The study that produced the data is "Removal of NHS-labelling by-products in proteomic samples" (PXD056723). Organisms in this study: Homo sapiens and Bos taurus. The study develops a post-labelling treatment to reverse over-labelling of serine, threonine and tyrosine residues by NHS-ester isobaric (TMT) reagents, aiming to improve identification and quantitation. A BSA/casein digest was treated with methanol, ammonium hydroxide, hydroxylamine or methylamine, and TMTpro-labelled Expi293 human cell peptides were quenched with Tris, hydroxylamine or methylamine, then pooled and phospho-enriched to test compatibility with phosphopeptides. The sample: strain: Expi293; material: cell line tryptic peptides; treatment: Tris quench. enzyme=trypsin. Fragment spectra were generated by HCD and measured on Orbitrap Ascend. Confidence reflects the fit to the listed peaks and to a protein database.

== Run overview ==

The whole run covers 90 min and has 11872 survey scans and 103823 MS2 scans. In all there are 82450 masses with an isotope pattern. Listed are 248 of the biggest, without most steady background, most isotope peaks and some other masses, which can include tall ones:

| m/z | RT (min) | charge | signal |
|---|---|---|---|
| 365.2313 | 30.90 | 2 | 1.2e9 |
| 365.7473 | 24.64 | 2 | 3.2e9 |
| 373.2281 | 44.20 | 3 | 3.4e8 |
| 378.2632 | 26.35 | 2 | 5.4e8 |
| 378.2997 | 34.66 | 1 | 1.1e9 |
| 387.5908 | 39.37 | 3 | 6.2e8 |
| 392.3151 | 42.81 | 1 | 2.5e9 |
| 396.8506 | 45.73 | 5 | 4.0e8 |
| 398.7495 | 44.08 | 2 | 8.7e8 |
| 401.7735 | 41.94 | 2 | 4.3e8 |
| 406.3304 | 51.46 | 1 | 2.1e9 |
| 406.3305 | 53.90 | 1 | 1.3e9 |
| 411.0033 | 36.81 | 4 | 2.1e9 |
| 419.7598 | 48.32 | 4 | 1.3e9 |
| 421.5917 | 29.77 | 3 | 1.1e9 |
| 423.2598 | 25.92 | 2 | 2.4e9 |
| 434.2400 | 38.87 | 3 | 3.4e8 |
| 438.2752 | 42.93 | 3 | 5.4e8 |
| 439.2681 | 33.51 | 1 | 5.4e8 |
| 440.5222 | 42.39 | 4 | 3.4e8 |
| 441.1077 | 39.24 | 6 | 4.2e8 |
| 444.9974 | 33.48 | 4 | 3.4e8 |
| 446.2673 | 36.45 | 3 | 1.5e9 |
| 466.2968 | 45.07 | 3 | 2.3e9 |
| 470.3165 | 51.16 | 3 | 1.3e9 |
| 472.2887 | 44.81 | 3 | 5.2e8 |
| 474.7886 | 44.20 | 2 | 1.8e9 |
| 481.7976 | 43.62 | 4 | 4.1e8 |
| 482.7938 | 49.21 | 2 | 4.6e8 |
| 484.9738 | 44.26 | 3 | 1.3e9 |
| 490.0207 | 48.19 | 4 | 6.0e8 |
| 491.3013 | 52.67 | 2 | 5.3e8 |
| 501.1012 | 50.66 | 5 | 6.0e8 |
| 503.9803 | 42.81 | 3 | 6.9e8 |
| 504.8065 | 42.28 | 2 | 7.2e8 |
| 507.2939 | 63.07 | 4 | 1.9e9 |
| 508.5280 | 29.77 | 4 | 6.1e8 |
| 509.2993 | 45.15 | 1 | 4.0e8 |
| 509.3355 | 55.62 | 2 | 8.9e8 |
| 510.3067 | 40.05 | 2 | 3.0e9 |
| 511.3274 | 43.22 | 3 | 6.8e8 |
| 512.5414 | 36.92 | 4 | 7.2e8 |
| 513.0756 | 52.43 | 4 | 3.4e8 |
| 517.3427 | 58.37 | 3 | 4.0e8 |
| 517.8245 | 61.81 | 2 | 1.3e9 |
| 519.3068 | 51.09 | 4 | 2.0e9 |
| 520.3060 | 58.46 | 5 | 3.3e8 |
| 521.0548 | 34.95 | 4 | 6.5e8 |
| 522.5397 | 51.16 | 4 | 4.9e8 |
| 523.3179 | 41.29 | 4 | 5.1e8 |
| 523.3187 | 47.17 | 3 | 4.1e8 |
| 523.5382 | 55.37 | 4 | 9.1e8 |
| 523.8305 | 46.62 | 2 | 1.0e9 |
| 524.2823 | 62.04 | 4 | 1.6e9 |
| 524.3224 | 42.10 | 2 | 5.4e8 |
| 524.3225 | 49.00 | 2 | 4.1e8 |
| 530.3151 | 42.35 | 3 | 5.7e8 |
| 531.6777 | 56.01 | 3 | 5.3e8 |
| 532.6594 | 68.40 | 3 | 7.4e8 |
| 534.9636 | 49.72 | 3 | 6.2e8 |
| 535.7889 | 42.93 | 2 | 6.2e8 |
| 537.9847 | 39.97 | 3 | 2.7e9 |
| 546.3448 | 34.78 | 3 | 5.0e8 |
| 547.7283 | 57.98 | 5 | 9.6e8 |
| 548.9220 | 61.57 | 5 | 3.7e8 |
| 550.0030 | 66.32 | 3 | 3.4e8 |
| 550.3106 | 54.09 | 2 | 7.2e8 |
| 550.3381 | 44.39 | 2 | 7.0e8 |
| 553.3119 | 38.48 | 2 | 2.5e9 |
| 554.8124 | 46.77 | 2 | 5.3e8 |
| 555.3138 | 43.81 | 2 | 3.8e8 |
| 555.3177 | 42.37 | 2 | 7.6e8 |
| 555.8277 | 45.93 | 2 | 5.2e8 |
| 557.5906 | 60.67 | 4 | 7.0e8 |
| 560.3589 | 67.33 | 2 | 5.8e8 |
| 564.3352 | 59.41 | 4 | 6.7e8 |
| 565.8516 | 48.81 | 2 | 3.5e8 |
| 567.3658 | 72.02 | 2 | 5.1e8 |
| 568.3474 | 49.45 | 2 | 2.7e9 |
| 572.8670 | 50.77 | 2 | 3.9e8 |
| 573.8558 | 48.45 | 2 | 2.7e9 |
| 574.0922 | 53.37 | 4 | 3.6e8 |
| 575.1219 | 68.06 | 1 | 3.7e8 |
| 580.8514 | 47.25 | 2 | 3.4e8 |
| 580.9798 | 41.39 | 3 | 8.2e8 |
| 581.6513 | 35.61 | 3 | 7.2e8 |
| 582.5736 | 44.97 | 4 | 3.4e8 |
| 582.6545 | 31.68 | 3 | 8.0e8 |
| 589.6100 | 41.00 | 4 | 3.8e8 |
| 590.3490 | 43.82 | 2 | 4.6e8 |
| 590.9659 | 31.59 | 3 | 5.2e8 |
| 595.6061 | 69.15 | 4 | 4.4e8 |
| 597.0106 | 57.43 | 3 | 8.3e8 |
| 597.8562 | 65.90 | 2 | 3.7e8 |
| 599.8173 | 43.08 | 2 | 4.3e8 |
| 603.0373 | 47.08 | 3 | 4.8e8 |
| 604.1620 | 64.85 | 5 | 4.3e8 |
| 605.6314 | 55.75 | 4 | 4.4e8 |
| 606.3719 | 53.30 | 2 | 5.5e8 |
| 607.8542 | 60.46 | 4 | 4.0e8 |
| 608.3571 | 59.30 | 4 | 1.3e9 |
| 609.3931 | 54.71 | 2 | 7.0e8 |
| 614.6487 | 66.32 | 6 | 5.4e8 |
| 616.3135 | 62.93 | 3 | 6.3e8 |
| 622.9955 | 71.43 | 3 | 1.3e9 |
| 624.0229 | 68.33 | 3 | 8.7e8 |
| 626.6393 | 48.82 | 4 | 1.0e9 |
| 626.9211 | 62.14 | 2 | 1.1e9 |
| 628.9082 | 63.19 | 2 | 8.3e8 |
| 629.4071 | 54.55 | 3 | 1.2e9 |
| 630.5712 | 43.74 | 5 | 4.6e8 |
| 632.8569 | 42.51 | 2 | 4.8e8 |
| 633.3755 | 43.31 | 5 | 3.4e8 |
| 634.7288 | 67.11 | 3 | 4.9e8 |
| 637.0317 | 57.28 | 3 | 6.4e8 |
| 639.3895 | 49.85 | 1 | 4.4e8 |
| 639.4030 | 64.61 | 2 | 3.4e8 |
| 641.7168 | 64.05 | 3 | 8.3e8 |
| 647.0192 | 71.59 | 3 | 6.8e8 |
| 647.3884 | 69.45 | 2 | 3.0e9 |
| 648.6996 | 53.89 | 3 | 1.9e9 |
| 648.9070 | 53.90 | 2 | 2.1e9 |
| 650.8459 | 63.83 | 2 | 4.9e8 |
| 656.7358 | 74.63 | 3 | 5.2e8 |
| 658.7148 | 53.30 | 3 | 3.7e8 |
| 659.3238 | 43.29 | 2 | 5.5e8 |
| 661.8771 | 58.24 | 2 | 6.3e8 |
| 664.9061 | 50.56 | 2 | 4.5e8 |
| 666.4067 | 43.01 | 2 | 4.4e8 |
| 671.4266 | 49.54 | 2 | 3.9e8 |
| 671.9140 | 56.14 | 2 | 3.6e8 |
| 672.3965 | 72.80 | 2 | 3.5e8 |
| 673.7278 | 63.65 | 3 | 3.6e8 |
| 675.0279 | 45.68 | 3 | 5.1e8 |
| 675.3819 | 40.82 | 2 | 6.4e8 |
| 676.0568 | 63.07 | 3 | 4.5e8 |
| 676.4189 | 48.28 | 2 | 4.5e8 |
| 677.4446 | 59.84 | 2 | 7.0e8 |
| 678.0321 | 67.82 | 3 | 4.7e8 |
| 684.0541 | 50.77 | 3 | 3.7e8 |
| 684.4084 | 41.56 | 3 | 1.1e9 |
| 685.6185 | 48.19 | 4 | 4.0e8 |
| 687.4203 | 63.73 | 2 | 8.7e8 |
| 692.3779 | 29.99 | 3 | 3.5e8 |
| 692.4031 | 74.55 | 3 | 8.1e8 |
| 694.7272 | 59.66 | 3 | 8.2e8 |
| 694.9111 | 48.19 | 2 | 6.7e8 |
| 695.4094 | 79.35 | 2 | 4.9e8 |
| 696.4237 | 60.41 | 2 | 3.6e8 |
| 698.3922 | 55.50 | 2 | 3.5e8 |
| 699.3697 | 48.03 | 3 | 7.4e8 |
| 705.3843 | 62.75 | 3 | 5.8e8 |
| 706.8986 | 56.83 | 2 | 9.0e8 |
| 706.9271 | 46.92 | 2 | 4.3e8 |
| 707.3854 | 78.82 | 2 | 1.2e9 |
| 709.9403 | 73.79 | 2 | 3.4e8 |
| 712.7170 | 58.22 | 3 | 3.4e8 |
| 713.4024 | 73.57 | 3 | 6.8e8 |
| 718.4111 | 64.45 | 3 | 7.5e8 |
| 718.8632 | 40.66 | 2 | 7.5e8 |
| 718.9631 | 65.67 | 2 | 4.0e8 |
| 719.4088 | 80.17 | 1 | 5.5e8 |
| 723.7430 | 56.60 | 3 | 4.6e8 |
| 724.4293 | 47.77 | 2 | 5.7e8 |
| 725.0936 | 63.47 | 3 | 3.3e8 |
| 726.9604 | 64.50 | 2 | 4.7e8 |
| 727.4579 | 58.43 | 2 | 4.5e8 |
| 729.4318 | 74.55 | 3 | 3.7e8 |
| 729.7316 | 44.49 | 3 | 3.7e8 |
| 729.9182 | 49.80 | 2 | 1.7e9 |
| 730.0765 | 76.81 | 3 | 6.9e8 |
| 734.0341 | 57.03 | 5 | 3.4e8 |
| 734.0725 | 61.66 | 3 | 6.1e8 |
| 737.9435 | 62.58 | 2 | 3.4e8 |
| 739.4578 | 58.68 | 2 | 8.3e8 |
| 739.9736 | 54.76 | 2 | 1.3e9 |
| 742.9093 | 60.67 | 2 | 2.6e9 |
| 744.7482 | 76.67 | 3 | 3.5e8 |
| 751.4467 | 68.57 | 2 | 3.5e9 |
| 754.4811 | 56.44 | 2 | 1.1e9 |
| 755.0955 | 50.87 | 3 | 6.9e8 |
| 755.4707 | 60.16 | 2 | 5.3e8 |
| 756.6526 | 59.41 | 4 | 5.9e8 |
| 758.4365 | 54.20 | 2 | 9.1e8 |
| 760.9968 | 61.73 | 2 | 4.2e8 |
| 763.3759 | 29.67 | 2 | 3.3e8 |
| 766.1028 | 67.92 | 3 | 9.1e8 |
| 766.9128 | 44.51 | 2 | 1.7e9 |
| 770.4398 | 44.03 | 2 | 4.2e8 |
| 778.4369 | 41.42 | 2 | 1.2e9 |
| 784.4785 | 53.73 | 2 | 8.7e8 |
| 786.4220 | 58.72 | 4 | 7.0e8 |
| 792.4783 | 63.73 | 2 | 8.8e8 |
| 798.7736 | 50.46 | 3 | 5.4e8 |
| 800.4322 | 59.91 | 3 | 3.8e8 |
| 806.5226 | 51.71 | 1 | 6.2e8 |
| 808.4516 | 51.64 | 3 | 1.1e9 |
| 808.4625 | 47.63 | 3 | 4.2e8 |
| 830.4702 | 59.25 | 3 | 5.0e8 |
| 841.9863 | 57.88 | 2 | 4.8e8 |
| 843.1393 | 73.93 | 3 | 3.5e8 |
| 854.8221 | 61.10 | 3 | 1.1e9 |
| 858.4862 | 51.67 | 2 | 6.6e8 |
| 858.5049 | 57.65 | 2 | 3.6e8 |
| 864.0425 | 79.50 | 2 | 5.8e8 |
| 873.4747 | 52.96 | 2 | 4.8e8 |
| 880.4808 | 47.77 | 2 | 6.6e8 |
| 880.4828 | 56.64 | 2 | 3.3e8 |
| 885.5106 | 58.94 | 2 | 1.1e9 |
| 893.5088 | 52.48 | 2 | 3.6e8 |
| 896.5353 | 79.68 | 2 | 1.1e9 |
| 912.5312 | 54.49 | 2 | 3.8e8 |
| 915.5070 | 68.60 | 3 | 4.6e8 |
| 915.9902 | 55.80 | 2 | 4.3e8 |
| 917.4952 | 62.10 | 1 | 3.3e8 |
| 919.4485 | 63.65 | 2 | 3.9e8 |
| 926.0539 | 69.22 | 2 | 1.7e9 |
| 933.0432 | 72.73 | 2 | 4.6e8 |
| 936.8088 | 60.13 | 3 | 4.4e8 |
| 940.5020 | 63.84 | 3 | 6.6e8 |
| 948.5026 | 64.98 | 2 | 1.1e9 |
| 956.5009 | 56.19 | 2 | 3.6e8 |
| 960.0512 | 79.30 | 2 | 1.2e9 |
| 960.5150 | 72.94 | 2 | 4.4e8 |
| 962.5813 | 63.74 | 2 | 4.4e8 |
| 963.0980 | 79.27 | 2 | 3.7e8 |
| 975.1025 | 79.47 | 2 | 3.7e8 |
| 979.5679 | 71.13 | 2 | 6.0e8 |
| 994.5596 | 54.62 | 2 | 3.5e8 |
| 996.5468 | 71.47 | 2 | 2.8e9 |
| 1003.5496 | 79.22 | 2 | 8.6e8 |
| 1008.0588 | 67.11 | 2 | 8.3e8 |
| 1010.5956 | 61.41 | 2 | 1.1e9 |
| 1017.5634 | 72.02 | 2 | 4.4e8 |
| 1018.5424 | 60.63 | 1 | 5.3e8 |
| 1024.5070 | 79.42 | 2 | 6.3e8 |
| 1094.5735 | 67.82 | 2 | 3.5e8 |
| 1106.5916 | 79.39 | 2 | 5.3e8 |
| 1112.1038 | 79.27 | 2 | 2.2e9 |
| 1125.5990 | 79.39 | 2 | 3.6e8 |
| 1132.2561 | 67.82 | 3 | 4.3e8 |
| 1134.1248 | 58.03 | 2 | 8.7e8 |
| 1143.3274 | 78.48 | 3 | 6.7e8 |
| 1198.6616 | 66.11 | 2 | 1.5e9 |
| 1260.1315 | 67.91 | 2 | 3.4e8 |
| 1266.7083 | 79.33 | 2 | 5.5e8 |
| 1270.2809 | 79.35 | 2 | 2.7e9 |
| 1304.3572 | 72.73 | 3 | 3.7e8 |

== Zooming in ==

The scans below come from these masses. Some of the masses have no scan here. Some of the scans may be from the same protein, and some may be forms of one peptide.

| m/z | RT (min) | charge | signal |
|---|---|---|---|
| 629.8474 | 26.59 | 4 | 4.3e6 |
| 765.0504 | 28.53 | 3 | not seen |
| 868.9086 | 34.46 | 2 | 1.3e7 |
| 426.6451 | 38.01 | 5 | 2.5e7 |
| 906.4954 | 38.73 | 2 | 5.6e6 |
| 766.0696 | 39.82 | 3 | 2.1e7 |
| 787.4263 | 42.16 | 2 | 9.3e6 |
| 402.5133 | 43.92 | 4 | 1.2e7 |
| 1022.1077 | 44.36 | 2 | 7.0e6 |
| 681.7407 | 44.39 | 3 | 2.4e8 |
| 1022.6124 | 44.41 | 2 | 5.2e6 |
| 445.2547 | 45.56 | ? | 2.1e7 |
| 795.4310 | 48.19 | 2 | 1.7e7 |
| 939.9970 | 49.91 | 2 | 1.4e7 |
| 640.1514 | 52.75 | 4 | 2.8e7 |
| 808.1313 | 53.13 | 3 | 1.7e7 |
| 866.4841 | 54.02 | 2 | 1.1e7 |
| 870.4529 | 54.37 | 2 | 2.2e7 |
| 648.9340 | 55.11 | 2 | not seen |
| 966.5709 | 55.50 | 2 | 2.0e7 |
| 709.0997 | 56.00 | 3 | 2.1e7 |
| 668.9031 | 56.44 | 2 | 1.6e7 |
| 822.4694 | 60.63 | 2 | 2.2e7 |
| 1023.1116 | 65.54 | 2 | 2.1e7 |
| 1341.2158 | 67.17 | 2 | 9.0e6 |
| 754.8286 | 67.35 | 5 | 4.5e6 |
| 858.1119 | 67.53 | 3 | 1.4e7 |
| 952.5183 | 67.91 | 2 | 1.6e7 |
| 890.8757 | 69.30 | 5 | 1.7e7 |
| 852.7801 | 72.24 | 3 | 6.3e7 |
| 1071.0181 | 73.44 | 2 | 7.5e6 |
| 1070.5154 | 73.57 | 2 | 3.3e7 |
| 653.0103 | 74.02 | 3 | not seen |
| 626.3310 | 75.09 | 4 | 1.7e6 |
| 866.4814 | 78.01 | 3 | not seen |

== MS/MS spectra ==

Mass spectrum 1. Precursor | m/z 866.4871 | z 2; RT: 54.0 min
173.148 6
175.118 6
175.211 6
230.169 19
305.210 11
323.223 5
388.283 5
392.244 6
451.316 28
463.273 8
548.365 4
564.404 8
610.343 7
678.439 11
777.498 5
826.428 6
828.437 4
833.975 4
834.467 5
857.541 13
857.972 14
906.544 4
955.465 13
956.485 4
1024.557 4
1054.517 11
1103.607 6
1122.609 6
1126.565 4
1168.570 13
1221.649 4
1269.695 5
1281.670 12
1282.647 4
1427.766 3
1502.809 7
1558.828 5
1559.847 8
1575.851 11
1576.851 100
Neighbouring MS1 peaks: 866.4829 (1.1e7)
Peptide call: (tmtpro)-SAFSEEVNIK(tmtpro)
How sure: confident
Other possibilities: none close
Protein: Flotillin-2 (FLOT2, Q14254)
Fragment annotation: 451.316 y1 | 857.972 precursor-NH3^2 | 955.465 b6 | 1168.570 b8 | 1281.670 b9 | 305.210 tag ion | 1054.517 b7 | 678.439 y3 | 564.404 y2 | 463.273 b2 | 610.343 b3 | 826.428 b5 | 392.244 b1 | 1122.609 y7 | 777.498 y4 | 1269.695 y8 | 906.544 y5

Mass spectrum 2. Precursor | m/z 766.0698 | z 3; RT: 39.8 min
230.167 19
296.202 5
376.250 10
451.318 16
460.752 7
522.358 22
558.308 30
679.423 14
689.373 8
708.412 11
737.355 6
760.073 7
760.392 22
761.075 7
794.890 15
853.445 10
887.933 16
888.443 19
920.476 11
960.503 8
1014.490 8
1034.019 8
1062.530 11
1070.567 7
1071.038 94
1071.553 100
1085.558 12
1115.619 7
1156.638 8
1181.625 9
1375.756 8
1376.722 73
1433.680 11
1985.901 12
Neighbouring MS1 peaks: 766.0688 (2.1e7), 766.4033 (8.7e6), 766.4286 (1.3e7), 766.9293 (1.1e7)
Peptide call: (tmtpro)-GTVRPANDFNPDADAK(tmtpro)
How sure: fairly confident
Other possibilities: none close
Protein: Annexin A6 (ANXA6, P08133)
Fragment annotation: 1376.722 b10 | 558.308 b8^2 | 522.358 y2 | 760.392 precursor-NH3^3 | 451.318 y1 | 887.933 b14^2 | 794.890 b12^2 | 708.412 y4 | 1181.625 y8 | 1115.619 b8 | 760.073 precursor-H2O^3 | 460.752 y6^2

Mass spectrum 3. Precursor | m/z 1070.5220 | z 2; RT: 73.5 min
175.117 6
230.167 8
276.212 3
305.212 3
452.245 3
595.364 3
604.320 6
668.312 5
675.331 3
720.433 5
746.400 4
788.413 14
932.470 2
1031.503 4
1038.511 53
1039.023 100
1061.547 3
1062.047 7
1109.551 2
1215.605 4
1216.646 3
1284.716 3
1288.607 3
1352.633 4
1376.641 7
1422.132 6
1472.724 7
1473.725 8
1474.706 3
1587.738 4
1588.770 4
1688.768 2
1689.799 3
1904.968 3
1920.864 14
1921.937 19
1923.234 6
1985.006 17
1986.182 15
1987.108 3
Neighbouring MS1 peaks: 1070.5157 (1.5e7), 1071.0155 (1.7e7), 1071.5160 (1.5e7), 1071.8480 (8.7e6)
Peptide call: (tmtpro)-M(ox)TDQEAIQDLWQWR
How sure: confident
Other possibilities: none close
Protein: Nucleophosmin (NPM1, P06748)
Fragment annotation: 1038.511 precursor-CH4SO^2 | 788.413 y5 | 1473.725 y11 M+1 | 1472.724 y11 | 175.117 y1 | 604.320 b3-CH4SO | 668.312 b3 | 1587.738 y12 | 1215.605 y9 | 1352.633 b9 | 1031.503 y7 | 305.212 tag ion | 675.331 y4 | 452.245 b1 | 1109.551 b7 | 1688.768 y13

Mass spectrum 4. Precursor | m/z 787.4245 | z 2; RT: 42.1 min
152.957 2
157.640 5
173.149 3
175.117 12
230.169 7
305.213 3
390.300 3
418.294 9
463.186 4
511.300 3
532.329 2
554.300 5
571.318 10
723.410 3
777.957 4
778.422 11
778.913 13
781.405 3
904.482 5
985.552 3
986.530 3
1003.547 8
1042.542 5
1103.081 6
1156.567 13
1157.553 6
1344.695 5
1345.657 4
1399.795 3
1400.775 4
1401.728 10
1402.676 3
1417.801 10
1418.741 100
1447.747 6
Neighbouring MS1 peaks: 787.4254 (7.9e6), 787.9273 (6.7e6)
Peptide call: (tmtpro)-INGGGGGSVPGIER
How sure: fairly confident
Other possibilities: none close
Protein: HNRPM protein (HNRPM, Q3SYX2, Bos taurus)
Fragment annotation: 1156.567 y13 | 778.913 precursor-NH3^2 | 175.117 y1 | 778.422 precursor-H2O^2 | 571.318 y5 | 418.294 b1 | 1003.547 b9 | 554.300 y5-NH3 | 904.482 b8 | 1042.542 y12 | 305.213 tag ion | 985.552 b9-H2O | 986.530 b9-NH3 | 390.300 a1

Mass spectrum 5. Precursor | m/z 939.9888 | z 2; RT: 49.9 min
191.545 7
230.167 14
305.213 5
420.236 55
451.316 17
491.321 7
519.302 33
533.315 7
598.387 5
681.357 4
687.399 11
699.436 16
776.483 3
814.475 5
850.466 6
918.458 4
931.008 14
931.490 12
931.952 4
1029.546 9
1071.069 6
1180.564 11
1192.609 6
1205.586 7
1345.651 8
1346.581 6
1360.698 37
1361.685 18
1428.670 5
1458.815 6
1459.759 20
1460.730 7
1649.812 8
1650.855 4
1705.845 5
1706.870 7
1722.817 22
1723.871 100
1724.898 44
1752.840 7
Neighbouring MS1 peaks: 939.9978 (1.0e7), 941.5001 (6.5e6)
Peptide call: (tmtpro)-DVPAYSQDTFK(tmtpro)
How sure: fairly confident
Other possibilities: none close
Protein: Dolichyl-diphosphooligosaccharide--protein glycosyltransferase subunit 1 (RPN1, P04843)
Fragment annotation: 420.236 b1 | 1360.698 y9 | 519.302 b2 | 1459.759 y10 | 451.316 y1 | 699.436 y3 | 931.008 precursor-H2O^2 | 931.490 precursor-NH3^2 | 1180.564 b8 | 687.399 b4 | 1029.546 y6 | 491.321 a2 | 850.466 b5 | 1192.609 y7 | 598.387 y2 | 814.475 y4 | 305.213 tag ion | 1428.670 b10

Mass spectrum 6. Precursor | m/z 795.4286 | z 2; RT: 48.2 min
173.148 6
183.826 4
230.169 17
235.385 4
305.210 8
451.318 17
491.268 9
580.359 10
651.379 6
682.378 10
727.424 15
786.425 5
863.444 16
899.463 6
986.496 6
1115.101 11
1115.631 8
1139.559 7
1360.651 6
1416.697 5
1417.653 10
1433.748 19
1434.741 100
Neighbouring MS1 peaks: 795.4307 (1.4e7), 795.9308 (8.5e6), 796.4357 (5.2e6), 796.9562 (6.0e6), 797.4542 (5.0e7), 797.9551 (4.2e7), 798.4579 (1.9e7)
Peptide call: (tmtpro)-GELSGDFEK(tmtpro)
How sure: confident
Other possibilities: none close
Protein: Annexin A6 (ANXA6, P08133)
Fragment annotation: 451.318 y1 | 863.444 b6 | 727.424 y3 | 580.359 y2 | 491.268 b2 | 305.210 tag ion | 1139.559 b8 | 986.496 y6 | 899.463 y5 | 786.425 precursor-H2O^2

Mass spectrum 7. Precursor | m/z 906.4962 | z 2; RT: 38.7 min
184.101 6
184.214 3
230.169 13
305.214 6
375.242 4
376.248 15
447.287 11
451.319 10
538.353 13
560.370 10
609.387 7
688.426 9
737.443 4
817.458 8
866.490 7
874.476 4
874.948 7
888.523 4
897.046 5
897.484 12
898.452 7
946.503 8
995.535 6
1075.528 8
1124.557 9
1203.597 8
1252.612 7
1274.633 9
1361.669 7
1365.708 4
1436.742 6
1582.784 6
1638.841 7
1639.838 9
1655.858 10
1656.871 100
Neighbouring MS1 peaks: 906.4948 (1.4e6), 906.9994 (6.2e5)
Peptide call: (tmtpro)-AALQEEEQASK(tmtpro)
How sure: confident
Other possibilities: none close
Protein: Kinesin-like protein KIF2A (KIF2A, O00139)
Fragment annotation: 376.248 b1 | 538.353 y2 | 897.484 precursor-H2O^2 | 447.287 b2 | 560.370 b3 | 451.319 y1 | 688.426 b4 | 1274.633 b9 | 1124.557 y7 | 1203.597 b8 | 946.503 b6 | 817.458 b5 | 866.490 y5 | 609.387 y3 | 1252.612 y8 | 1361.669 b10 | 1436.742 y10 | 305.214 tag ion | 995.535 y6 | 1365.708 y9 | 737.443 y4

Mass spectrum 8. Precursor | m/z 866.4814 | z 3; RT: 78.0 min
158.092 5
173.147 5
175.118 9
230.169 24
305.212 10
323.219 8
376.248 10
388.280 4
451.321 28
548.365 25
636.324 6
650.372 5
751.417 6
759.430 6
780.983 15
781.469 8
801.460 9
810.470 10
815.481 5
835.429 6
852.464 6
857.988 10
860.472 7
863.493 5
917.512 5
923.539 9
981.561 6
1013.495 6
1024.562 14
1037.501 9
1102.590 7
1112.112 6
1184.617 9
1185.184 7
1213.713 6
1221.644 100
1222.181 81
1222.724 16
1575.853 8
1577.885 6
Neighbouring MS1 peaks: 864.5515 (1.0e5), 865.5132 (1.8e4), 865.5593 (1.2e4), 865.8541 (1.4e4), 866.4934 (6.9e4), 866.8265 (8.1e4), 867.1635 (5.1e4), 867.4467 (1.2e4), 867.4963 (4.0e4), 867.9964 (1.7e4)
Peptide call: (tmtpro)-AMEGAGTDEK(tmtpro)ALIEILATR
How sure: fairly confident
Other possibilities: none close
Protein: Annexin A6 (ANXA6, P08133)
Fragment annotation: 780.983 y11^2 | 305.212 tag ion | 376.248 b1 | 1037.501 b8 | 175.118 y1 | 1102.590 y18-H2O^2 | 860.472 precursor-H2O^3 | 981.561 y16^2 | 636.324 b3 | 835.429 b11^2 | 158.092 y1-NH3

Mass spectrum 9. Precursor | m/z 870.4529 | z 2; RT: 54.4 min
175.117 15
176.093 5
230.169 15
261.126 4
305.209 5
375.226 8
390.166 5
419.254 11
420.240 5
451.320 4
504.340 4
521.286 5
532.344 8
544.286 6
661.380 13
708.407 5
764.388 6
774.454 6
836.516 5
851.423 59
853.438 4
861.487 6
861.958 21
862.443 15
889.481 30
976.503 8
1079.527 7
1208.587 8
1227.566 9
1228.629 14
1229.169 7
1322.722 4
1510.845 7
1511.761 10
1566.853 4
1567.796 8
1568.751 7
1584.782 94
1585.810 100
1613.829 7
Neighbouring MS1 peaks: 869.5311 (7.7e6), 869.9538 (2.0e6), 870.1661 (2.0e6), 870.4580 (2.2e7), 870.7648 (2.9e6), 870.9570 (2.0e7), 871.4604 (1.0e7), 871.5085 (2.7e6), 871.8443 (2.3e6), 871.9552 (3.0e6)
Peptide call: (tmtpro)-NIEIDSPYEISR
How sure: confident
Other possibilities: none close
Protein: Dolichyl-diphosphooligosaccharide--protein glycosyltransferase subunit 1 (RPN1, P04843)
Fragment annotation: 851.423 y7 | 889.481 b5 | 861.958 precursor-NH3^2 | 175.117 y1 | 661.380 b3 | 419.254 b1 | 1208.587 y10 | 532.344 b2 | 375.226 y3 | 976.503 b6 | 1079.527 y9 | 764.388 y6 | 774.454 b4 | 305.209 tag ion | 390.166 int(PYE) | 504.340 a2

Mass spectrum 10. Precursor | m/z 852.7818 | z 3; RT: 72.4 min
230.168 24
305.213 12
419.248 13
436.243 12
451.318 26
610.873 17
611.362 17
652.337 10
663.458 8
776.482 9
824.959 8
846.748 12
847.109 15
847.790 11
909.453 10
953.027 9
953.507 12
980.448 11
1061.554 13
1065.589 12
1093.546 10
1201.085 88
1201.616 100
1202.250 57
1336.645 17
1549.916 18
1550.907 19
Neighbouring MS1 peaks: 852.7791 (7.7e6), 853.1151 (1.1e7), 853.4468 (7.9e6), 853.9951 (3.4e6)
Peptide call: (tmtpro)-MTDQEAIQDLWQWRK(tmtpro)
How sure: fairly confident
Other possibilities: none close
Protein: Nucleophosmin (NPM1, P06748)
Fragment annotation: 451.318 y1 | 610.873 y6^2 | 1336.645 b9 | 847.109 precursor-NH3^3 | 652.337 b3 | 1093.546 b7 | 909.453 b5 | 953.027 y12^2 | 776.482 y3-NH3

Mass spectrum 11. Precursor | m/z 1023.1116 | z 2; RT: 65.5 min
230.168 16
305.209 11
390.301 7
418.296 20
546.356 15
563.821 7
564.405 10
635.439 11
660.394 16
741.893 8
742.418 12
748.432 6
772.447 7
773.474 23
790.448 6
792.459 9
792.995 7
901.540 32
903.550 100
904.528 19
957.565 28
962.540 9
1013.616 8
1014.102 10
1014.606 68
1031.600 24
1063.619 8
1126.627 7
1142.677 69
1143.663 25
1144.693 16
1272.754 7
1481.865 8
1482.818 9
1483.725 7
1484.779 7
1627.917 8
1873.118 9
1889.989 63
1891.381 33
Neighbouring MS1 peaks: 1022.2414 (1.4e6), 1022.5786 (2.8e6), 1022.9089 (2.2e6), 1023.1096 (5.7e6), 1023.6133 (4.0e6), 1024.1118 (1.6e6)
Peptide call: (tmtpro)-LQNLQLQPGNAK(tmtpro)L
How sure: confident
Other possibilities: none close
Protein: Sterol carrier protein 2 (SCP2, P22307)
Fragment annotation: 903.550 y6 | 1142.677 b7 | 1014.606 precursor-NH3^2 | 901.540 b5 | 957.565 b12^2 | 1031.600 y7 | 773.474 b4 | 418.296 b1 | 660.394 b3 | 1144.693 y8 | 546.356 b2 | 635.439 y3 | 1014.102 precursor-H2O^2 | 564.405 y2 | 1627.917 y12 | 390.301 a1 | 1272.754 y9

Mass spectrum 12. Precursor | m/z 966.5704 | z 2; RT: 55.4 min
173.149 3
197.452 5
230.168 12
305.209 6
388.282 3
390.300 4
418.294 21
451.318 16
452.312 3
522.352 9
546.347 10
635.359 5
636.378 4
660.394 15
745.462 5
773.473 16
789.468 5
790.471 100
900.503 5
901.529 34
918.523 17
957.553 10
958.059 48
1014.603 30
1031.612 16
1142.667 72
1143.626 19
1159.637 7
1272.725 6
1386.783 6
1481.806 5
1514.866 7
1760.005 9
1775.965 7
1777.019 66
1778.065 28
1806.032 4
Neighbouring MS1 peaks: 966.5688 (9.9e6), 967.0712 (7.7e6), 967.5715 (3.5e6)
Relative to scan 11, this peptide measures about 113.08 Da lighter. Recurring here: that scan's b1, b2, b3, b4, b5 and b7. Moved by the same mass: scan 11's y2 to 451.318 (y1 here), y3 to 522.352 (y2 here), y6 to 790.471 (y5 here), y7 to 918.523 (y6 here), y8 to 1031.612 (y7 here).
Peptide call: (tmtpro)-LQNLQLQPGNAK(tmtpro)
How sure: confident
Other possibilities: none close
Protein: Sterol carrier protein 2 (SCP2, P22307)
Fragment annotation: 790.471 y5 | 1142.667 b7 | 958.059 precursor-NH3^2 | 901.529 b5 | 1014.603 y7-NH3 | 418.294 b1 | 918.523 y6 | 773.473 b4 | 1031.612 y7 | 451.318 y1 | 660.394 b3 | 957.553 precursor-H2O^2 | 546.347 b2 | 522.352 y2 | 1514.866 y11 | 305.209 tag ion | 1386.783 y10 | 1272.725 y9 | 1481.806 b11 | 390.300 a1

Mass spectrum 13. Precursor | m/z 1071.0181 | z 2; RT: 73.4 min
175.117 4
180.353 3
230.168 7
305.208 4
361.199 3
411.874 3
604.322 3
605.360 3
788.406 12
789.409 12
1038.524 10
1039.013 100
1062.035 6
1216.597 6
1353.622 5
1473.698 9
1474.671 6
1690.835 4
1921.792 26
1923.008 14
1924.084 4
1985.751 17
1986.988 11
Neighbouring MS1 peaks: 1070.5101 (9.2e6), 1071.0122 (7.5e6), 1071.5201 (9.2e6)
Peptide call: (tmtpro)-M(ox)TDQEAIQ(deam)DLWQWR
How sure: tentative
Other possibilities: (tmtpro)-M(ox)TDQEAIQDLWQWR via the M+1 peak (doubtful); (tmtpro)-M(ox)TDQEAIQDLWQ(deam)WR (doubtful)
Protein: Nucleophosmin (NPM1, P06748), if the peptide is right
Fragment annotation (first sequence): 1039.013 precursor-CH4SO^2 | 788.406 y5 | 1473.698 y11 | 1216.597 y9 | 1353.622 b9 | 175.117 y1 | 604.322 b3-CH4SO | 361.199 y2

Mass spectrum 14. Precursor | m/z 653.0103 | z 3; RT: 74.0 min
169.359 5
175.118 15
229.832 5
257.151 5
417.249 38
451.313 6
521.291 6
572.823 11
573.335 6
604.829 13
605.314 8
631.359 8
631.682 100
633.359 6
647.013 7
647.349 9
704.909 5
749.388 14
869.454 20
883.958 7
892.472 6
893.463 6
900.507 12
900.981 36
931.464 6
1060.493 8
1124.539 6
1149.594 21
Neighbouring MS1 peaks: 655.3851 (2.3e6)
Peptide call: (tmtpro)-SELDM(ox)LDIREIFR
How sure: fairly confident
Other possibilities: none close
Protein: Annexin A6 (ANXA6, P08133)
Fragment annotation: 631.682 precursor-CH4SO^3 | 417.249 y6^2 | 175.118 y1 | 749.388 b4 | 604.829 y9^2 | 572.823 y9-CH4SO^2 | 647.349 precursor-NH3^3 | 647.013 precursor-H2O^3 | 521.291 b2 | 1124.539 b7

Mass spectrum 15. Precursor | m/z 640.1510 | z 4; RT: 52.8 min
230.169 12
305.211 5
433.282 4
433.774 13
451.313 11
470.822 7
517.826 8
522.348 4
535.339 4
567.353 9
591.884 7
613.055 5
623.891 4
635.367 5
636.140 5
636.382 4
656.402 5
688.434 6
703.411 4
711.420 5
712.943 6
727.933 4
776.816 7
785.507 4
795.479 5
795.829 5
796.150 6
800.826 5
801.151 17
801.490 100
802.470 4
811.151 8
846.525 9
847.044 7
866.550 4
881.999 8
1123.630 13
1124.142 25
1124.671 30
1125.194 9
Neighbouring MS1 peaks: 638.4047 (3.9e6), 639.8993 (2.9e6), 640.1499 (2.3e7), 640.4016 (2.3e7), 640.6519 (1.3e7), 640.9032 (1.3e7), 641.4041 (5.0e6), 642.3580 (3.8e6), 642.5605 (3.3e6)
Peptide call: (tmtpro)-K(tmtpro)EPAVLELEGK(tmtpro)K(tmtpro)
How sure: confident
Other possibilities: none close
Protein: Adenylyl cyclase-associated protein 1 (CAP1, Q01518)
Fragment annotation: 433.774 b2^2 | 451.313 y1 | 846.525 y10^2 | 567.353 b5^2 | 517.826 b4^2 | 591.884 y5^2 | 470.822 y3^2 | 712.943 y7^2 | 305.211 tag ion | 656.402 y6^2 | 623.891 b6^2 | 866.550 b2 | 535.339 y4^2

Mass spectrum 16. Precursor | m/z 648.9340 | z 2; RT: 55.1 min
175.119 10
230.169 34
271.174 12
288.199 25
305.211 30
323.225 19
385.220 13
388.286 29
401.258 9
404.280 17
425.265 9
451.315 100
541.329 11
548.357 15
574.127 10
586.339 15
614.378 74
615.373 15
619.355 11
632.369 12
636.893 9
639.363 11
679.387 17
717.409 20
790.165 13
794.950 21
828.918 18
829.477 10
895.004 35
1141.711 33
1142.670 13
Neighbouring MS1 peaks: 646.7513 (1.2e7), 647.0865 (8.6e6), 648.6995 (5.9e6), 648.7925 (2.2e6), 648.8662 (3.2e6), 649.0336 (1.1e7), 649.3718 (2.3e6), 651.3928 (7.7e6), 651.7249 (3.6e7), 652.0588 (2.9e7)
Peptide call: none found

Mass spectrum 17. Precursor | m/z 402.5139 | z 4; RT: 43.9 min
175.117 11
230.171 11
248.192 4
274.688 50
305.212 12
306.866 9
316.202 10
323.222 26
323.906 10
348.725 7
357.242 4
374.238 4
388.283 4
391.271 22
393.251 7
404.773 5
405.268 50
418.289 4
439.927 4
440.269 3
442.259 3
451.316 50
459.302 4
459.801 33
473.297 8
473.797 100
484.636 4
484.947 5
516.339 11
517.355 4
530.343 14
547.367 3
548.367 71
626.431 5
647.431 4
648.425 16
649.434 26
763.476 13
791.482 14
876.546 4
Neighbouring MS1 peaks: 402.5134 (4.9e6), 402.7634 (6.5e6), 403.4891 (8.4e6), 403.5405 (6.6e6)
Peptide call: (tmtpro)-ASLRTLIPK(tmtpro)
How sure: fairly confident
Other possibilities: none close
Protein: Multiple C2 and transmembrane domain-containing protein 1 (MCTP1, Q6DN14)
Fragment annotation: 473.797 b6^2 | 548.367 y2 | 451.316 y1 | 274.688 y2^2 | 530.343 b7^2 | 305.212 tag ion | 516.339 y6^2

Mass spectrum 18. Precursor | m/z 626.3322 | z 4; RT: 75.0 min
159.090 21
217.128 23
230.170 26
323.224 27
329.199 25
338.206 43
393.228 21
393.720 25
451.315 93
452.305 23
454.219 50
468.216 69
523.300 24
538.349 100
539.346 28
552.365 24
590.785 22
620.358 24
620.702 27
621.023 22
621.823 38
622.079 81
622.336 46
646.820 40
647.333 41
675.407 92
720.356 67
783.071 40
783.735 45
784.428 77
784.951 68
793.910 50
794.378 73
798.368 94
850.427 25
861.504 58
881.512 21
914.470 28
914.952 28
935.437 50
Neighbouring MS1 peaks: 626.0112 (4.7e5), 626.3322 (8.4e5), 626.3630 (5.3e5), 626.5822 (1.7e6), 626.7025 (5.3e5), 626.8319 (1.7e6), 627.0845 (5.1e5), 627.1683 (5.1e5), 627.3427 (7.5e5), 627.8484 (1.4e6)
Peptide call: (tmtpro)-FC(cam)ADHPFLFFIQHSK(tmtpro)
How sure: confident
Other possibilities: none close
Protein: Serpin B6 (SERPINB6, P35237)
Fragment annotation: 538.349 y2 | 798.368 b4 | 451.315 y1 | 675.407 y3 | 622.079 precursor-NH3^4 | 468.216 b5^2 | 720.356 b9^2 | 935.437 b5 | 338.206 y3^2 | 646.820 b8^2 | 621.823 precursor-H2O^4 | 914.470 b12^2 | 393.720 y4-NH3^2 | 329.199 y3-H2O^2 | 850.427 b11^2 | 523.300 y10^3 | 393.228 y4-H2O^2

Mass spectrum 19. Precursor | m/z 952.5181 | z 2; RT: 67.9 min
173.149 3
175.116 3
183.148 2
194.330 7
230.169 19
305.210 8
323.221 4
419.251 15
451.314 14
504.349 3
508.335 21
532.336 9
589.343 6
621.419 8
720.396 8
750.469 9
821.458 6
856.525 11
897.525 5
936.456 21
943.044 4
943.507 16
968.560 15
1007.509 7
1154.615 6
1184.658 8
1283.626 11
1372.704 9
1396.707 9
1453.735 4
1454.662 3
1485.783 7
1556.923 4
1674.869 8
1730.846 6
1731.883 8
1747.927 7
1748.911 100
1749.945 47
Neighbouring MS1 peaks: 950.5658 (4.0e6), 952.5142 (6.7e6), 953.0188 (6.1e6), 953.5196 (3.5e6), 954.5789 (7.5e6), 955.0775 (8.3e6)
Peptide call: (tmtpro)-NLGMTDAFELGK(tmtpro)
How sure: confident
Other possibilities: none close
Protein: Serpin B6 (SERPINB6, P35237)
Fragment annotation: 936.456 b6 | 508.335 y2 | 943.507 precursor-H2O^2 | 968.560 y6 | 419.251 b1 | 451.314 y1 | 1283.626 b9 | 1396.707 b10 | 532.336 b2 | 1372.704 y10 | 750.469 y4 | 720.396 b4 | 621.419 y3 | 305.210 tag ion | 1184.658 y8 | 1485.783 y11 | 1007.509 b7 | 821.458 b5 | 897.525 y5 | 1453.735 b11 | 504.349 a2

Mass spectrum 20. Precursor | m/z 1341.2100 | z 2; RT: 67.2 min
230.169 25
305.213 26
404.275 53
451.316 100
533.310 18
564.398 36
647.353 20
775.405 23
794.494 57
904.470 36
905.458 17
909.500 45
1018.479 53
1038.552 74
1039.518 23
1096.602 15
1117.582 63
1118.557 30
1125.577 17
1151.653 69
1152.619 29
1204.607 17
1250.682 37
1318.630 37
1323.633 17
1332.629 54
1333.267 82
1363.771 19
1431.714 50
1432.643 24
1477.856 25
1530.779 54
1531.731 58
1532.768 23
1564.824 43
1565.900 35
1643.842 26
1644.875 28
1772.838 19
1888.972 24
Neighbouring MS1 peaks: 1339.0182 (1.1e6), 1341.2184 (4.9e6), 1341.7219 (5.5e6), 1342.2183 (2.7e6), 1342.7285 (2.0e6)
Peptide call: (tmtpro)-VENQENVSNLVIEDTELK(tmtpro)
How sure: confident
Other possibilities: none close
Protein: Adenylyl cyclase-associated protein 1 (CAP1, Q01518)
Fragment annotation: 451.316 y1 | 1038.552 y6 | 1151.653 y7 | 1117.582 b7 | 794.494 y4 | 1530.779 b11 | 404.275 b1 | 1431.714 b10 | 909.500 y5 | 1250.682 y8 | 1318.630 b9 | 904.470 b5 | 564.398 y2 | 305.213 tag ion | 1477.856 y10 | 1888.972 y14-H2O | 775.405 b4 | 647.353 b3 | 1363.771 y9 | 533.310 b2 | 1204.607 b8

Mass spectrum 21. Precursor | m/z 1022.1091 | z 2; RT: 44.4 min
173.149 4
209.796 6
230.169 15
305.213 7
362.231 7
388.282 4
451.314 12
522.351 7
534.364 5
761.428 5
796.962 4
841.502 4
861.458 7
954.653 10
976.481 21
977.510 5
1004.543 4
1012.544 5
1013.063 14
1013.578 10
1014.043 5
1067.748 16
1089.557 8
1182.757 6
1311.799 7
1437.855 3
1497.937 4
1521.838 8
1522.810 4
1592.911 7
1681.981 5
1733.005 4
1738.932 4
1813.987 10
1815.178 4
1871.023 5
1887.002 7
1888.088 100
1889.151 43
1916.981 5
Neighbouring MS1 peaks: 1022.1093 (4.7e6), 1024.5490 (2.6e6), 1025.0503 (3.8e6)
Peptide call: (tmtpro)-GPSSVEDIK(tmtpro)AK(tmtpro)
How sure: confident
Other possibilities: none close
Protein: Nucleophosmin (NPM1, P06748)
Fragment annotation: 976.481 b7 | 1067.748 y4 | 451.314 y1 | 954.653 y3 | 1013.578 precursor-NH3^2 | 1521.838 b9 | 1089.557 b8 | 522.351 y2 | 305.213 tag ion | 362.231 b1 | 1311.799 y6 | 861.458 b6 | 1592.911 b10 | 1182.757 y5 | 761.428 b9^2 | 1681.981 y10 | 841.502 y10^2 | 796.962 b10^2

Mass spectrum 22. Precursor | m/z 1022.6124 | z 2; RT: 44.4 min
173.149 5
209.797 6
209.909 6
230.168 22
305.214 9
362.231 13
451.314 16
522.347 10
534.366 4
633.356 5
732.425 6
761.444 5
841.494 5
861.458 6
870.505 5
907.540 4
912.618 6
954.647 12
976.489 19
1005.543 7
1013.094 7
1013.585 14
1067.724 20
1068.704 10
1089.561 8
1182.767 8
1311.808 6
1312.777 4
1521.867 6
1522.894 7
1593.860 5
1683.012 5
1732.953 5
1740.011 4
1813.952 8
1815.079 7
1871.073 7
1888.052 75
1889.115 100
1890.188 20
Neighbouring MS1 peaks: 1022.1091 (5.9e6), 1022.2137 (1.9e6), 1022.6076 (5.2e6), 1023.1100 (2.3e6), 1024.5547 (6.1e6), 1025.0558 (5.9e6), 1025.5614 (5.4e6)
Peptide call: (tmtpro)-GPSSVEDIK(tmtpro)AK(tmtpro) via the M+1 peak
How sure: confident
Other possibilities: none close
Protein: Nucleophosmin (NPM1, P06748)
Fragment annotation: 1067.724 y4 | 976.489 b7 | 451.314 y1 | 1013.585 precursor-NH3^2 | 362.231 b1 | 954.647 y3 | 522.347 y2 | 305.214 tag ion | 1089.561 b8 | 1182.767 y5 | 1013.094 precursor-H2O^2 | 1521.867 b9 | 861.458 b6 | 732.425 b5 | 1311.808 y6 | 633.356 b4 | 841.494 y10^2 | 761.444 b9^2

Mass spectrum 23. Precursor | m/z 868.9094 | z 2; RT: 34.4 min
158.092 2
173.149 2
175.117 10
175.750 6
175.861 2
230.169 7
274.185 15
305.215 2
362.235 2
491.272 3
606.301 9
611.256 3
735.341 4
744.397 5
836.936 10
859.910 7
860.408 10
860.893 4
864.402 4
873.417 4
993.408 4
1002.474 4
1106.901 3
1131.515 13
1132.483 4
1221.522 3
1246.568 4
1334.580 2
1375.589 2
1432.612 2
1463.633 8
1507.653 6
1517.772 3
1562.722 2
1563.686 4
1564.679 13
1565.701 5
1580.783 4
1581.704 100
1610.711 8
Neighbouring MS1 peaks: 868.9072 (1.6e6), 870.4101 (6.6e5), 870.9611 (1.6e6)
Peptide call: (tmtpro)-GEDEEENNLEVR
How sure: confident
Other possibilities: none close
Protein: Dolichyl-diphosphooligosaccharide--protein glycosyltransferase subunit 1 (RPN1, P04843)
Fragment annotation: 274.185 y2 | 1131.515 y9 | 860.408 precursor-NH3^2 | 175.117 y1 | 606.301 b3 | 1463.633 b10 | 859.910 precursor-H2O^2 | 744.397 y6 | 864.402 b5 | 993.408 b6 | 735.341 b4 | 1246.568 y10 | 1002.474 y8 | 1221.522 b8 | 491.272 b2 | 305.215 tag ion | 362.235 b1 | 1375.589 y11 | 1562.722 b11 | 1334.580 b9 | 158.092 y1-NH3

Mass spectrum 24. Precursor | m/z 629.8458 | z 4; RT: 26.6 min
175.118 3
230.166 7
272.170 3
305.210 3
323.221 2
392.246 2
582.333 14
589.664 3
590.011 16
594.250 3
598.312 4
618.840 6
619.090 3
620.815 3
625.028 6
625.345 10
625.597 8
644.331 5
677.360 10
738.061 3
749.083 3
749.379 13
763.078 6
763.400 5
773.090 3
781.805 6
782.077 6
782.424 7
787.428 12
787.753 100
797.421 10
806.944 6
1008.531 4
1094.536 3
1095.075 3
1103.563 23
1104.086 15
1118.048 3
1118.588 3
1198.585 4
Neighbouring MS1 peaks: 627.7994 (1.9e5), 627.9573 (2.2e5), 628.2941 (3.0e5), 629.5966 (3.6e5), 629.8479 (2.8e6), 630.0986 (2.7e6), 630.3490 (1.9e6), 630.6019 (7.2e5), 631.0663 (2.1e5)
Peptide call: (tmtpro)-SNQN(deam)GK(tmtpro)DSK(tmtpro)PSSTPR
How sure: tentative
Other possibilities: none close
Protein: Nucleophosmin (NPM1, P06748), if the peptide is right
Fragment annotation: 590.011 y11^3 | 582.333 y8^2 | 749.379 b4 | 625.345 precursor-H2O^4 | 677.360 b7^2 | 625.597 precursor-NH3^4 | 625.028 b9^3 | 644.331 y6 | 175.118 y1 | 272.170 y2 | 749.083 b13^3 | 392.246 b1

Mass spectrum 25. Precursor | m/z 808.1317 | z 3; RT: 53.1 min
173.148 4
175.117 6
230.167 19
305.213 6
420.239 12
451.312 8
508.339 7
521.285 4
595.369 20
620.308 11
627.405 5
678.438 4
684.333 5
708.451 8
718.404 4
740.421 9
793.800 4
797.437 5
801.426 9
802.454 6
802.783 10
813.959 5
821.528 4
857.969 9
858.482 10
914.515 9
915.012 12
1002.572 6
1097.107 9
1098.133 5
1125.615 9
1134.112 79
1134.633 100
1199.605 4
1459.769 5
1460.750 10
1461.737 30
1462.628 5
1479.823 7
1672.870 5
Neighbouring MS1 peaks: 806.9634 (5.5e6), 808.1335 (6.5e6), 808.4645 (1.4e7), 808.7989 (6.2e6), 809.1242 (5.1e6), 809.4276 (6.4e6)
Peptide call: (tmtpro)-DTYIENEK(tmtpro)LISGK(tmtpro)
How sure: confident
Other possibilities: none close
Protein: Dolichyl-diphosphooligosaccharide--protein glycosyltransferase subunit 1 (RPN1, P04843)
Fragment annotation: 595.369 y3 | 915.012 b10^2 M+1 | 420.239 b1 | 802.783 precursor-NH3^3 M+1 | 914.515 b10^2 | 801.426 b8^2 | 857.969 b9^2 | 708.451 y4 | 451.312 y1 | 508.339 y2 | 802.454 precursor-NH3^3 | 305.213 tag ion | 797.437 b4 | 821.528 y5 | 521.285 b2

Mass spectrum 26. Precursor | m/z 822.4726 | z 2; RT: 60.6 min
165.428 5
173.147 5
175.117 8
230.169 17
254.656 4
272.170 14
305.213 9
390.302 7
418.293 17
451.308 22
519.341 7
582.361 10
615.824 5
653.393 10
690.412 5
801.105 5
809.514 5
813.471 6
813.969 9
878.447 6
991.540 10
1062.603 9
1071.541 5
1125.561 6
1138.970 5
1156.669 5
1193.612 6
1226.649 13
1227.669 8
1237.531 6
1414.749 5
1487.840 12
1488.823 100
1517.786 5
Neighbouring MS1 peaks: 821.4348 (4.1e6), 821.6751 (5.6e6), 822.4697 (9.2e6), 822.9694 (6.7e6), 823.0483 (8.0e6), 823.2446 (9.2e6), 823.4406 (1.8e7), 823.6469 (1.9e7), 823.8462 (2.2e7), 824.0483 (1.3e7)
Peptide call: (tmtpro)-ITGNMGLAMK(tmtpro)
How sure: confident
Other possibilities: none close
Protein: Sterol carrier protein 2 (SCP2, P22307)
Fragment annotation: 451.308 y1 | 418.293 b1 | 1226.649 y9 | 653.393 y3 | 991.540 b7 | 582.361 y2 | 1062.603 b8 | 813.969 precursor-NH3^2 | 305.213 tag ion | 390.302 a1 | 519.341 b2 | 1193.612 b9 | 813.471 precursor-H2O^2 | 690.412 b4

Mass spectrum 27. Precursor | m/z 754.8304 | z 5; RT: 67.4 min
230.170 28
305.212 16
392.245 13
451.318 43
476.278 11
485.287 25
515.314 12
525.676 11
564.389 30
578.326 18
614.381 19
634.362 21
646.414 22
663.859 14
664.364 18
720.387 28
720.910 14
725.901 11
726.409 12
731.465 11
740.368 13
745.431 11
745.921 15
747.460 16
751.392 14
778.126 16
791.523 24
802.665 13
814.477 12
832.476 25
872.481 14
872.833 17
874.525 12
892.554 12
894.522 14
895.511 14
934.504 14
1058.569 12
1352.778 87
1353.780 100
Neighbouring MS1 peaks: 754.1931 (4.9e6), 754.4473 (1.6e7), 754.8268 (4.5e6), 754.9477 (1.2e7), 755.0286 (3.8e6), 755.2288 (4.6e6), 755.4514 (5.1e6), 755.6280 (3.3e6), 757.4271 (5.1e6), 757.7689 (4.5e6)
Peptide call: (tmtpro)-VIEVSHWGNIAVEENVDLK(tmtpro)HTGAVLK(tmtpro)
How sure: fairly confident
Other possibilities: none close
Protein: Dolichyl-diphosphooligosaccharide--protein glycosyltransferase subunit 1 (RPN1, P04843)
Fragment annotation: 451.318 y1 | 485.287 b6^2 | 791.523 y5 | 646.414 b3 | 664.364 b9^2 M+1 | 578.326 b7^2 | 305.212 tag ion | 663.859 b9^2 | 934.504 b14^2 | 515.314 y7^2 | 731.465 y8^2 | 525.676 y9^3 | 476.278 b6-H2O^2

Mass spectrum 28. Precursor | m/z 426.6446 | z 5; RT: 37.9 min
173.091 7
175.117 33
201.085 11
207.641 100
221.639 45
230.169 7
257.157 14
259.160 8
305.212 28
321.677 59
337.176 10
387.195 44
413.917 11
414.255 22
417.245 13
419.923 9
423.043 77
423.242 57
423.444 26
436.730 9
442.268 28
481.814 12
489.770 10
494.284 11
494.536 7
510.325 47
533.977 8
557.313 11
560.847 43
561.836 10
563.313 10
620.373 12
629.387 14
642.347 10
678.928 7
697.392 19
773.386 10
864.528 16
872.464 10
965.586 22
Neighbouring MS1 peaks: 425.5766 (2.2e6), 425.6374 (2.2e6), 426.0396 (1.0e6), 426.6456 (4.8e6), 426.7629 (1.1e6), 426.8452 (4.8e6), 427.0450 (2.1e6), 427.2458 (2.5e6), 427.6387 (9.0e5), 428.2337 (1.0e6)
Peptide call: (tmtpro)-HAEMVHTGLK(tmtpro)LER
How sure: confident
Other possibilities: none close
Protein: Adenylyl cyclase-associated protein 1 (CAP1, Q01518)
Fragment annotation: 423.043 precursor-H2O^5 | 321.677 b3^2 | 423.242 precursor-NH3^5 | 510.325 y6^2 | 221.639 b1^2 | 387.195 b4^2 | 560.847 y7^2 | 175.117 y1 | 442.268 b1 | 305.212 tag ion | 423.444 precursor-NH3^5 M+1 | 629.387 y8^2 | 257.157 b2^2 | 417.245 y3 | 620.373 y8-H2O^2 | 481.814 y5^2 | 201.085 int(AE) | 773.386 b4 | 563.313 y12^3 | 642.347 b3 | 337.176 b6^3 | 872.464 b5 | 419.923 y8^3 | 436.730 b5^2 | 173.091 int(AE-CO)

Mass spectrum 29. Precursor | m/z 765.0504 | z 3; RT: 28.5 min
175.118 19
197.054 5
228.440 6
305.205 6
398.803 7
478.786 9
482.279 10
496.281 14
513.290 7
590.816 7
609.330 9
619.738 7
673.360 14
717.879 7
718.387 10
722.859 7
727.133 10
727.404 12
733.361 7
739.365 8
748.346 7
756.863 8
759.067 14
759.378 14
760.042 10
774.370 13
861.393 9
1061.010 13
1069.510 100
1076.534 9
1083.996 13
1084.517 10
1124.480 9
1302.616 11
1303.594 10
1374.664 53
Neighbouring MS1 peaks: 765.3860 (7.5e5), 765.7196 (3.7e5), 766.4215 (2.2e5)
Peptide call: (tmtpro)-ARPSQFPEQSSSAQQNAR
How sure: leaning
Other possibilities: none close
Protein: a variant or close relative of Kinesin-like protein KIF2A (KIF2A, O00139), if the peptide is right
Fragment annotation: 175.118 y1 | 759.378 precursor-NH3^3 | 673.360 b9^2 | 496.281 b6^2 | 774.370 y7 | 1302.616 y12 | 609.330 b8^2

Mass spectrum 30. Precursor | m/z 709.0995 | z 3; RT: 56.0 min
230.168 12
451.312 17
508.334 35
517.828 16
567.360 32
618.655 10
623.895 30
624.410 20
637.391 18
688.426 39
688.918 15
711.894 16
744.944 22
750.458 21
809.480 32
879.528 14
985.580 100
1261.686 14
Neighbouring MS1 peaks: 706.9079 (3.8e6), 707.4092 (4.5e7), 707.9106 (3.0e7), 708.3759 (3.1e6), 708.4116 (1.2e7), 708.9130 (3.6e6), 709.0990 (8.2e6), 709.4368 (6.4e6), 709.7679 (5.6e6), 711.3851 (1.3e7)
Relative to scan 15, the neutral mass is about 432.30 Da lighter. Shared peaks include that scan's b4^2, b5^2, b6^2 and y1.
Peptide call: (tmtpro)-K(tmtpro)EPAVLELEGK(tmtpro)
How sure: confident
Other possibilities: none close
Protein: Adenylyl cyclase-associated protein 1 (CAP1, Q01518)
Fragment annotation: 688.426 b7^2 | 508.334 y2 | 567.360 b5^2 | 809.480 b9^2 | 623.895 b6^2 | 750.458 y4 | 637.391 y3 | 451.312 y1 | 517.828 b4^2

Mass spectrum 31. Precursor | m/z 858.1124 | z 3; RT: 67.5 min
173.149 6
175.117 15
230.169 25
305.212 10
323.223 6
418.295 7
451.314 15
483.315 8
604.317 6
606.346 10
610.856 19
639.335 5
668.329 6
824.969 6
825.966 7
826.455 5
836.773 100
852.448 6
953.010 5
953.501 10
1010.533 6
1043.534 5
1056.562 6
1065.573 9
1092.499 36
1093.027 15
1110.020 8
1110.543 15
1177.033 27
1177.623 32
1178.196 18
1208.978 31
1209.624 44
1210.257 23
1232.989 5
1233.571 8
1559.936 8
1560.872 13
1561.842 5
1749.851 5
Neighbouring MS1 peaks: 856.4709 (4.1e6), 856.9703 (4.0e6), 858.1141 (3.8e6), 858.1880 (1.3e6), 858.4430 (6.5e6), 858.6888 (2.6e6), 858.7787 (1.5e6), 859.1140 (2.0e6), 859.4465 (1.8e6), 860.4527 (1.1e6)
Against scan 10, the neutral mass is about 15.99 Da heavier. The peaks in common include scan 10's y1 and y12^2. Shifted by that mass: that scan's b3 to 668.329.
Peptide call: (tmtpro)-M(ox)TDQEAIQDLWQWRK(tmtpro)
How sure: fairly confident
Other possibilities: none close
Protein: Nucleophosmin (NPM1, P06748)
Fragment annotation: 1092.499 b7-NH3 | 610.856 y6^2 | 451.314 y1 | 305.212 tag ion | 1010.533 y13^2 | 852.448 precursor-NH3^3 | 604.317 b3-CH4SO | 668.329 b3 | 953.010 y12^2

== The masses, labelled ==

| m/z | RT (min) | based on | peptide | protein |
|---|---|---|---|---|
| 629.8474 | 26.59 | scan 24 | (tmtpro)-SNQN(deam)GK(tmtpro)DSK(tmtpro)PSSTPR (uncertain) | NPM1, if the peptide is right |
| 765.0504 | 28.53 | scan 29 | (tmtpro)-ARPSQFPEQSSSAQQNAR (uncertain) | a variant or close relative of KIF2A, if the peptide is right |
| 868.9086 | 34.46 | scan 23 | (tmtpro)-GEDEEENNLEVR | RPN1 |
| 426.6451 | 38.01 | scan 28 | (tmtpro)-HAEMVHTGLK(tmtpro)LER | CAP1 |
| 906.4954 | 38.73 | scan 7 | (tmtpro)-AALQEEEQASK(tmtpro) | KIF2A |
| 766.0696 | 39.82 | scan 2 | (tmtpro)-GTVRPANDFNPDADAK(tmtpro) | ANXA6 |
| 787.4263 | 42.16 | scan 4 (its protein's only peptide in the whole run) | (tmtpro)-INGGGGGSVPGIER | HNRPM (rests on one peptide) |
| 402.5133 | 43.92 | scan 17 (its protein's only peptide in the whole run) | (tmtpro)-ASLRTLIPK(tmtpro) | MCTP1 (rests on one peptide) |
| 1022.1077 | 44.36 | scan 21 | (tmtpro)-GPSSVEDIK(tmtpro)AK(tmtpro) | NPM1 |
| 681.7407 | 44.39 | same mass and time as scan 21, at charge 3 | (tmtpro)-GPSSVEDIK(tmtpro)AK(tmtpro) | NPM1 |
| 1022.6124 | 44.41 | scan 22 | (tmtpro)-GPSSVEDIK(tmtpro)AK(tmtpro) via the M+1 peak | NPM1 |
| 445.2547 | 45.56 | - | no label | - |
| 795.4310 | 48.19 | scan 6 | (tmtpro)-GELSGDFEK(tmtpro) | ANXA6 |
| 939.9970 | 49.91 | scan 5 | (tmtpro)-DVPAYSQDTFK(tmtpro) | RPN1 |
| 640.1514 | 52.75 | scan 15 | (tmtpro)-K(tmtpro)EPAVLELEGK(tmtpro)K(tmtpro) | CAP1 |
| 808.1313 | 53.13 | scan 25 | (tmtpro)-DTYIENEK(tmtpro)LISGK(tmtpro) | RPN1 |
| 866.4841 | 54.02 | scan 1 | (tmtpro)-SAFSEEVNIK(tmtpro) | FLOT2 |
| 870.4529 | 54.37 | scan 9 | (tmtpro)-NIEIDSPYEISR | RPN1 |
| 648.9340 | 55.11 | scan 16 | no label | - |
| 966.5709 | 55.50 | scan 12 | (tmtpro)-LQNLQLQPGNAK(tmtpro) | SCP2 |
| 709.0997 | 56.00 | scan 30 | (tmtpro)-K(tmtpro)EPAVLELEGK(tmtpro) | CAP1 |
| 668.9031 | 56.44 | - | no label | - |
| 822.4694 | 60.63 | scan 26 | (tmtpro)-ITGNMGLAMK(tmtpro) | SCP2 |
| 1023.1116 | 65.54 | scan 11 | (tmtpro)-LQNLQLQPGNAK(tmtpro)L | SCP2 |
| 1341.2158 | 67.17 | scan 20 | (tmtpro)-VENQENVSNLVIEDTELK(tmtpro) | CAP1 |
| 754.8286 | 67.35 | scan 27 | (tmtpro)-VIEVSHWGNIAVEENVDLK(tmtpro)HTGAVLK(tmtpro) | RPN1 |
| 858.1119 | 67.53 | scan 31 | (tmtpro)-M(ox)TDQEAIQDLWQWRK(tmtpro) | NPM1 |
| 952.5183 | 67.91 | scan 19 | (tmtpro)-NLGMTDAFELGK(tmtpro) | SERPINB6 |
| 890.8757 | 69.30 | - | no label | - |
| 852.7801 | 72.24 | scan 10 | (tmtpro)-MTDQEAIQDLWQWRK(tmtpro) | NPM1 |
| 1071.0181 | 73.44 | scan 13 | (tmtpro)-M(ox)TDQEAIQ(deam)DLWQWR (only a guess) | NPM1, if the peptide is right |
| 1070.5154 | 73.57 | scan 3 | (tmtpro)-M(ox)TDQEAIQDLWQWR | NPM1 |
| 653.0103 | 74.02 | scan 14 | (tmtpro)-SELDM(ox)LDIREIFR | ANXA6 |
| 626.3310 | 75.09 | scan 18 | (tmtpro)-FC(cam)ADHPFLFFIQHSK(tmtpro) | SERPINB6 |
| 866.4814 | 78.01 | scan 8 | (tmtpro)-AMEGAGTDEK(tmtpro)ALIEILATR | ANXA6 |

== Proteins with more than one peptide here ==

- Scans 2, 6, 8 and 14: 4 peptides of Annexin A6 (ANXA6, P08133). These scans cover residues 232-240, 282-294, 355-370 and 447-465 of its 673 residues.
- Scans 3, 10, 21, 22 and 31: 3 peptides of Nucleophosmin (NPM1, P06748). These scans cover residues 240-250 and 278-292 of its 294 residues. Scans 13 and 24 may belong here too.
- Scans 5, 9, 23, 25 and 27: 5 peptides of Dolichyl-diphosphooligosaccharide--protein glycosyltransferase subunit 1 (RPN1, P04843). These scans cover residues 90-101, 205-215, 233-258, 380-391 and 580-592 of its 607 residues.
- Scans 11, 12 and 26: 3 peptides of Sterol carrier protein 2 (SCP2, P22307). These scans cover residues 525-547 of its 547 residues.
- Scans 15, 20, 28 and 30: 4 peptides of Adenylyl cyclase-associated protein 1 (CAP1, Q01518). These scans cover residues 72-84, 317-328 and 331-348 of its 475 residues.
- Scans 18 and 19: 2 peptides of Serpin B6 (SERPINB6, P35237). These scans cover residues 288-299 and 349-363 of its 376 residues.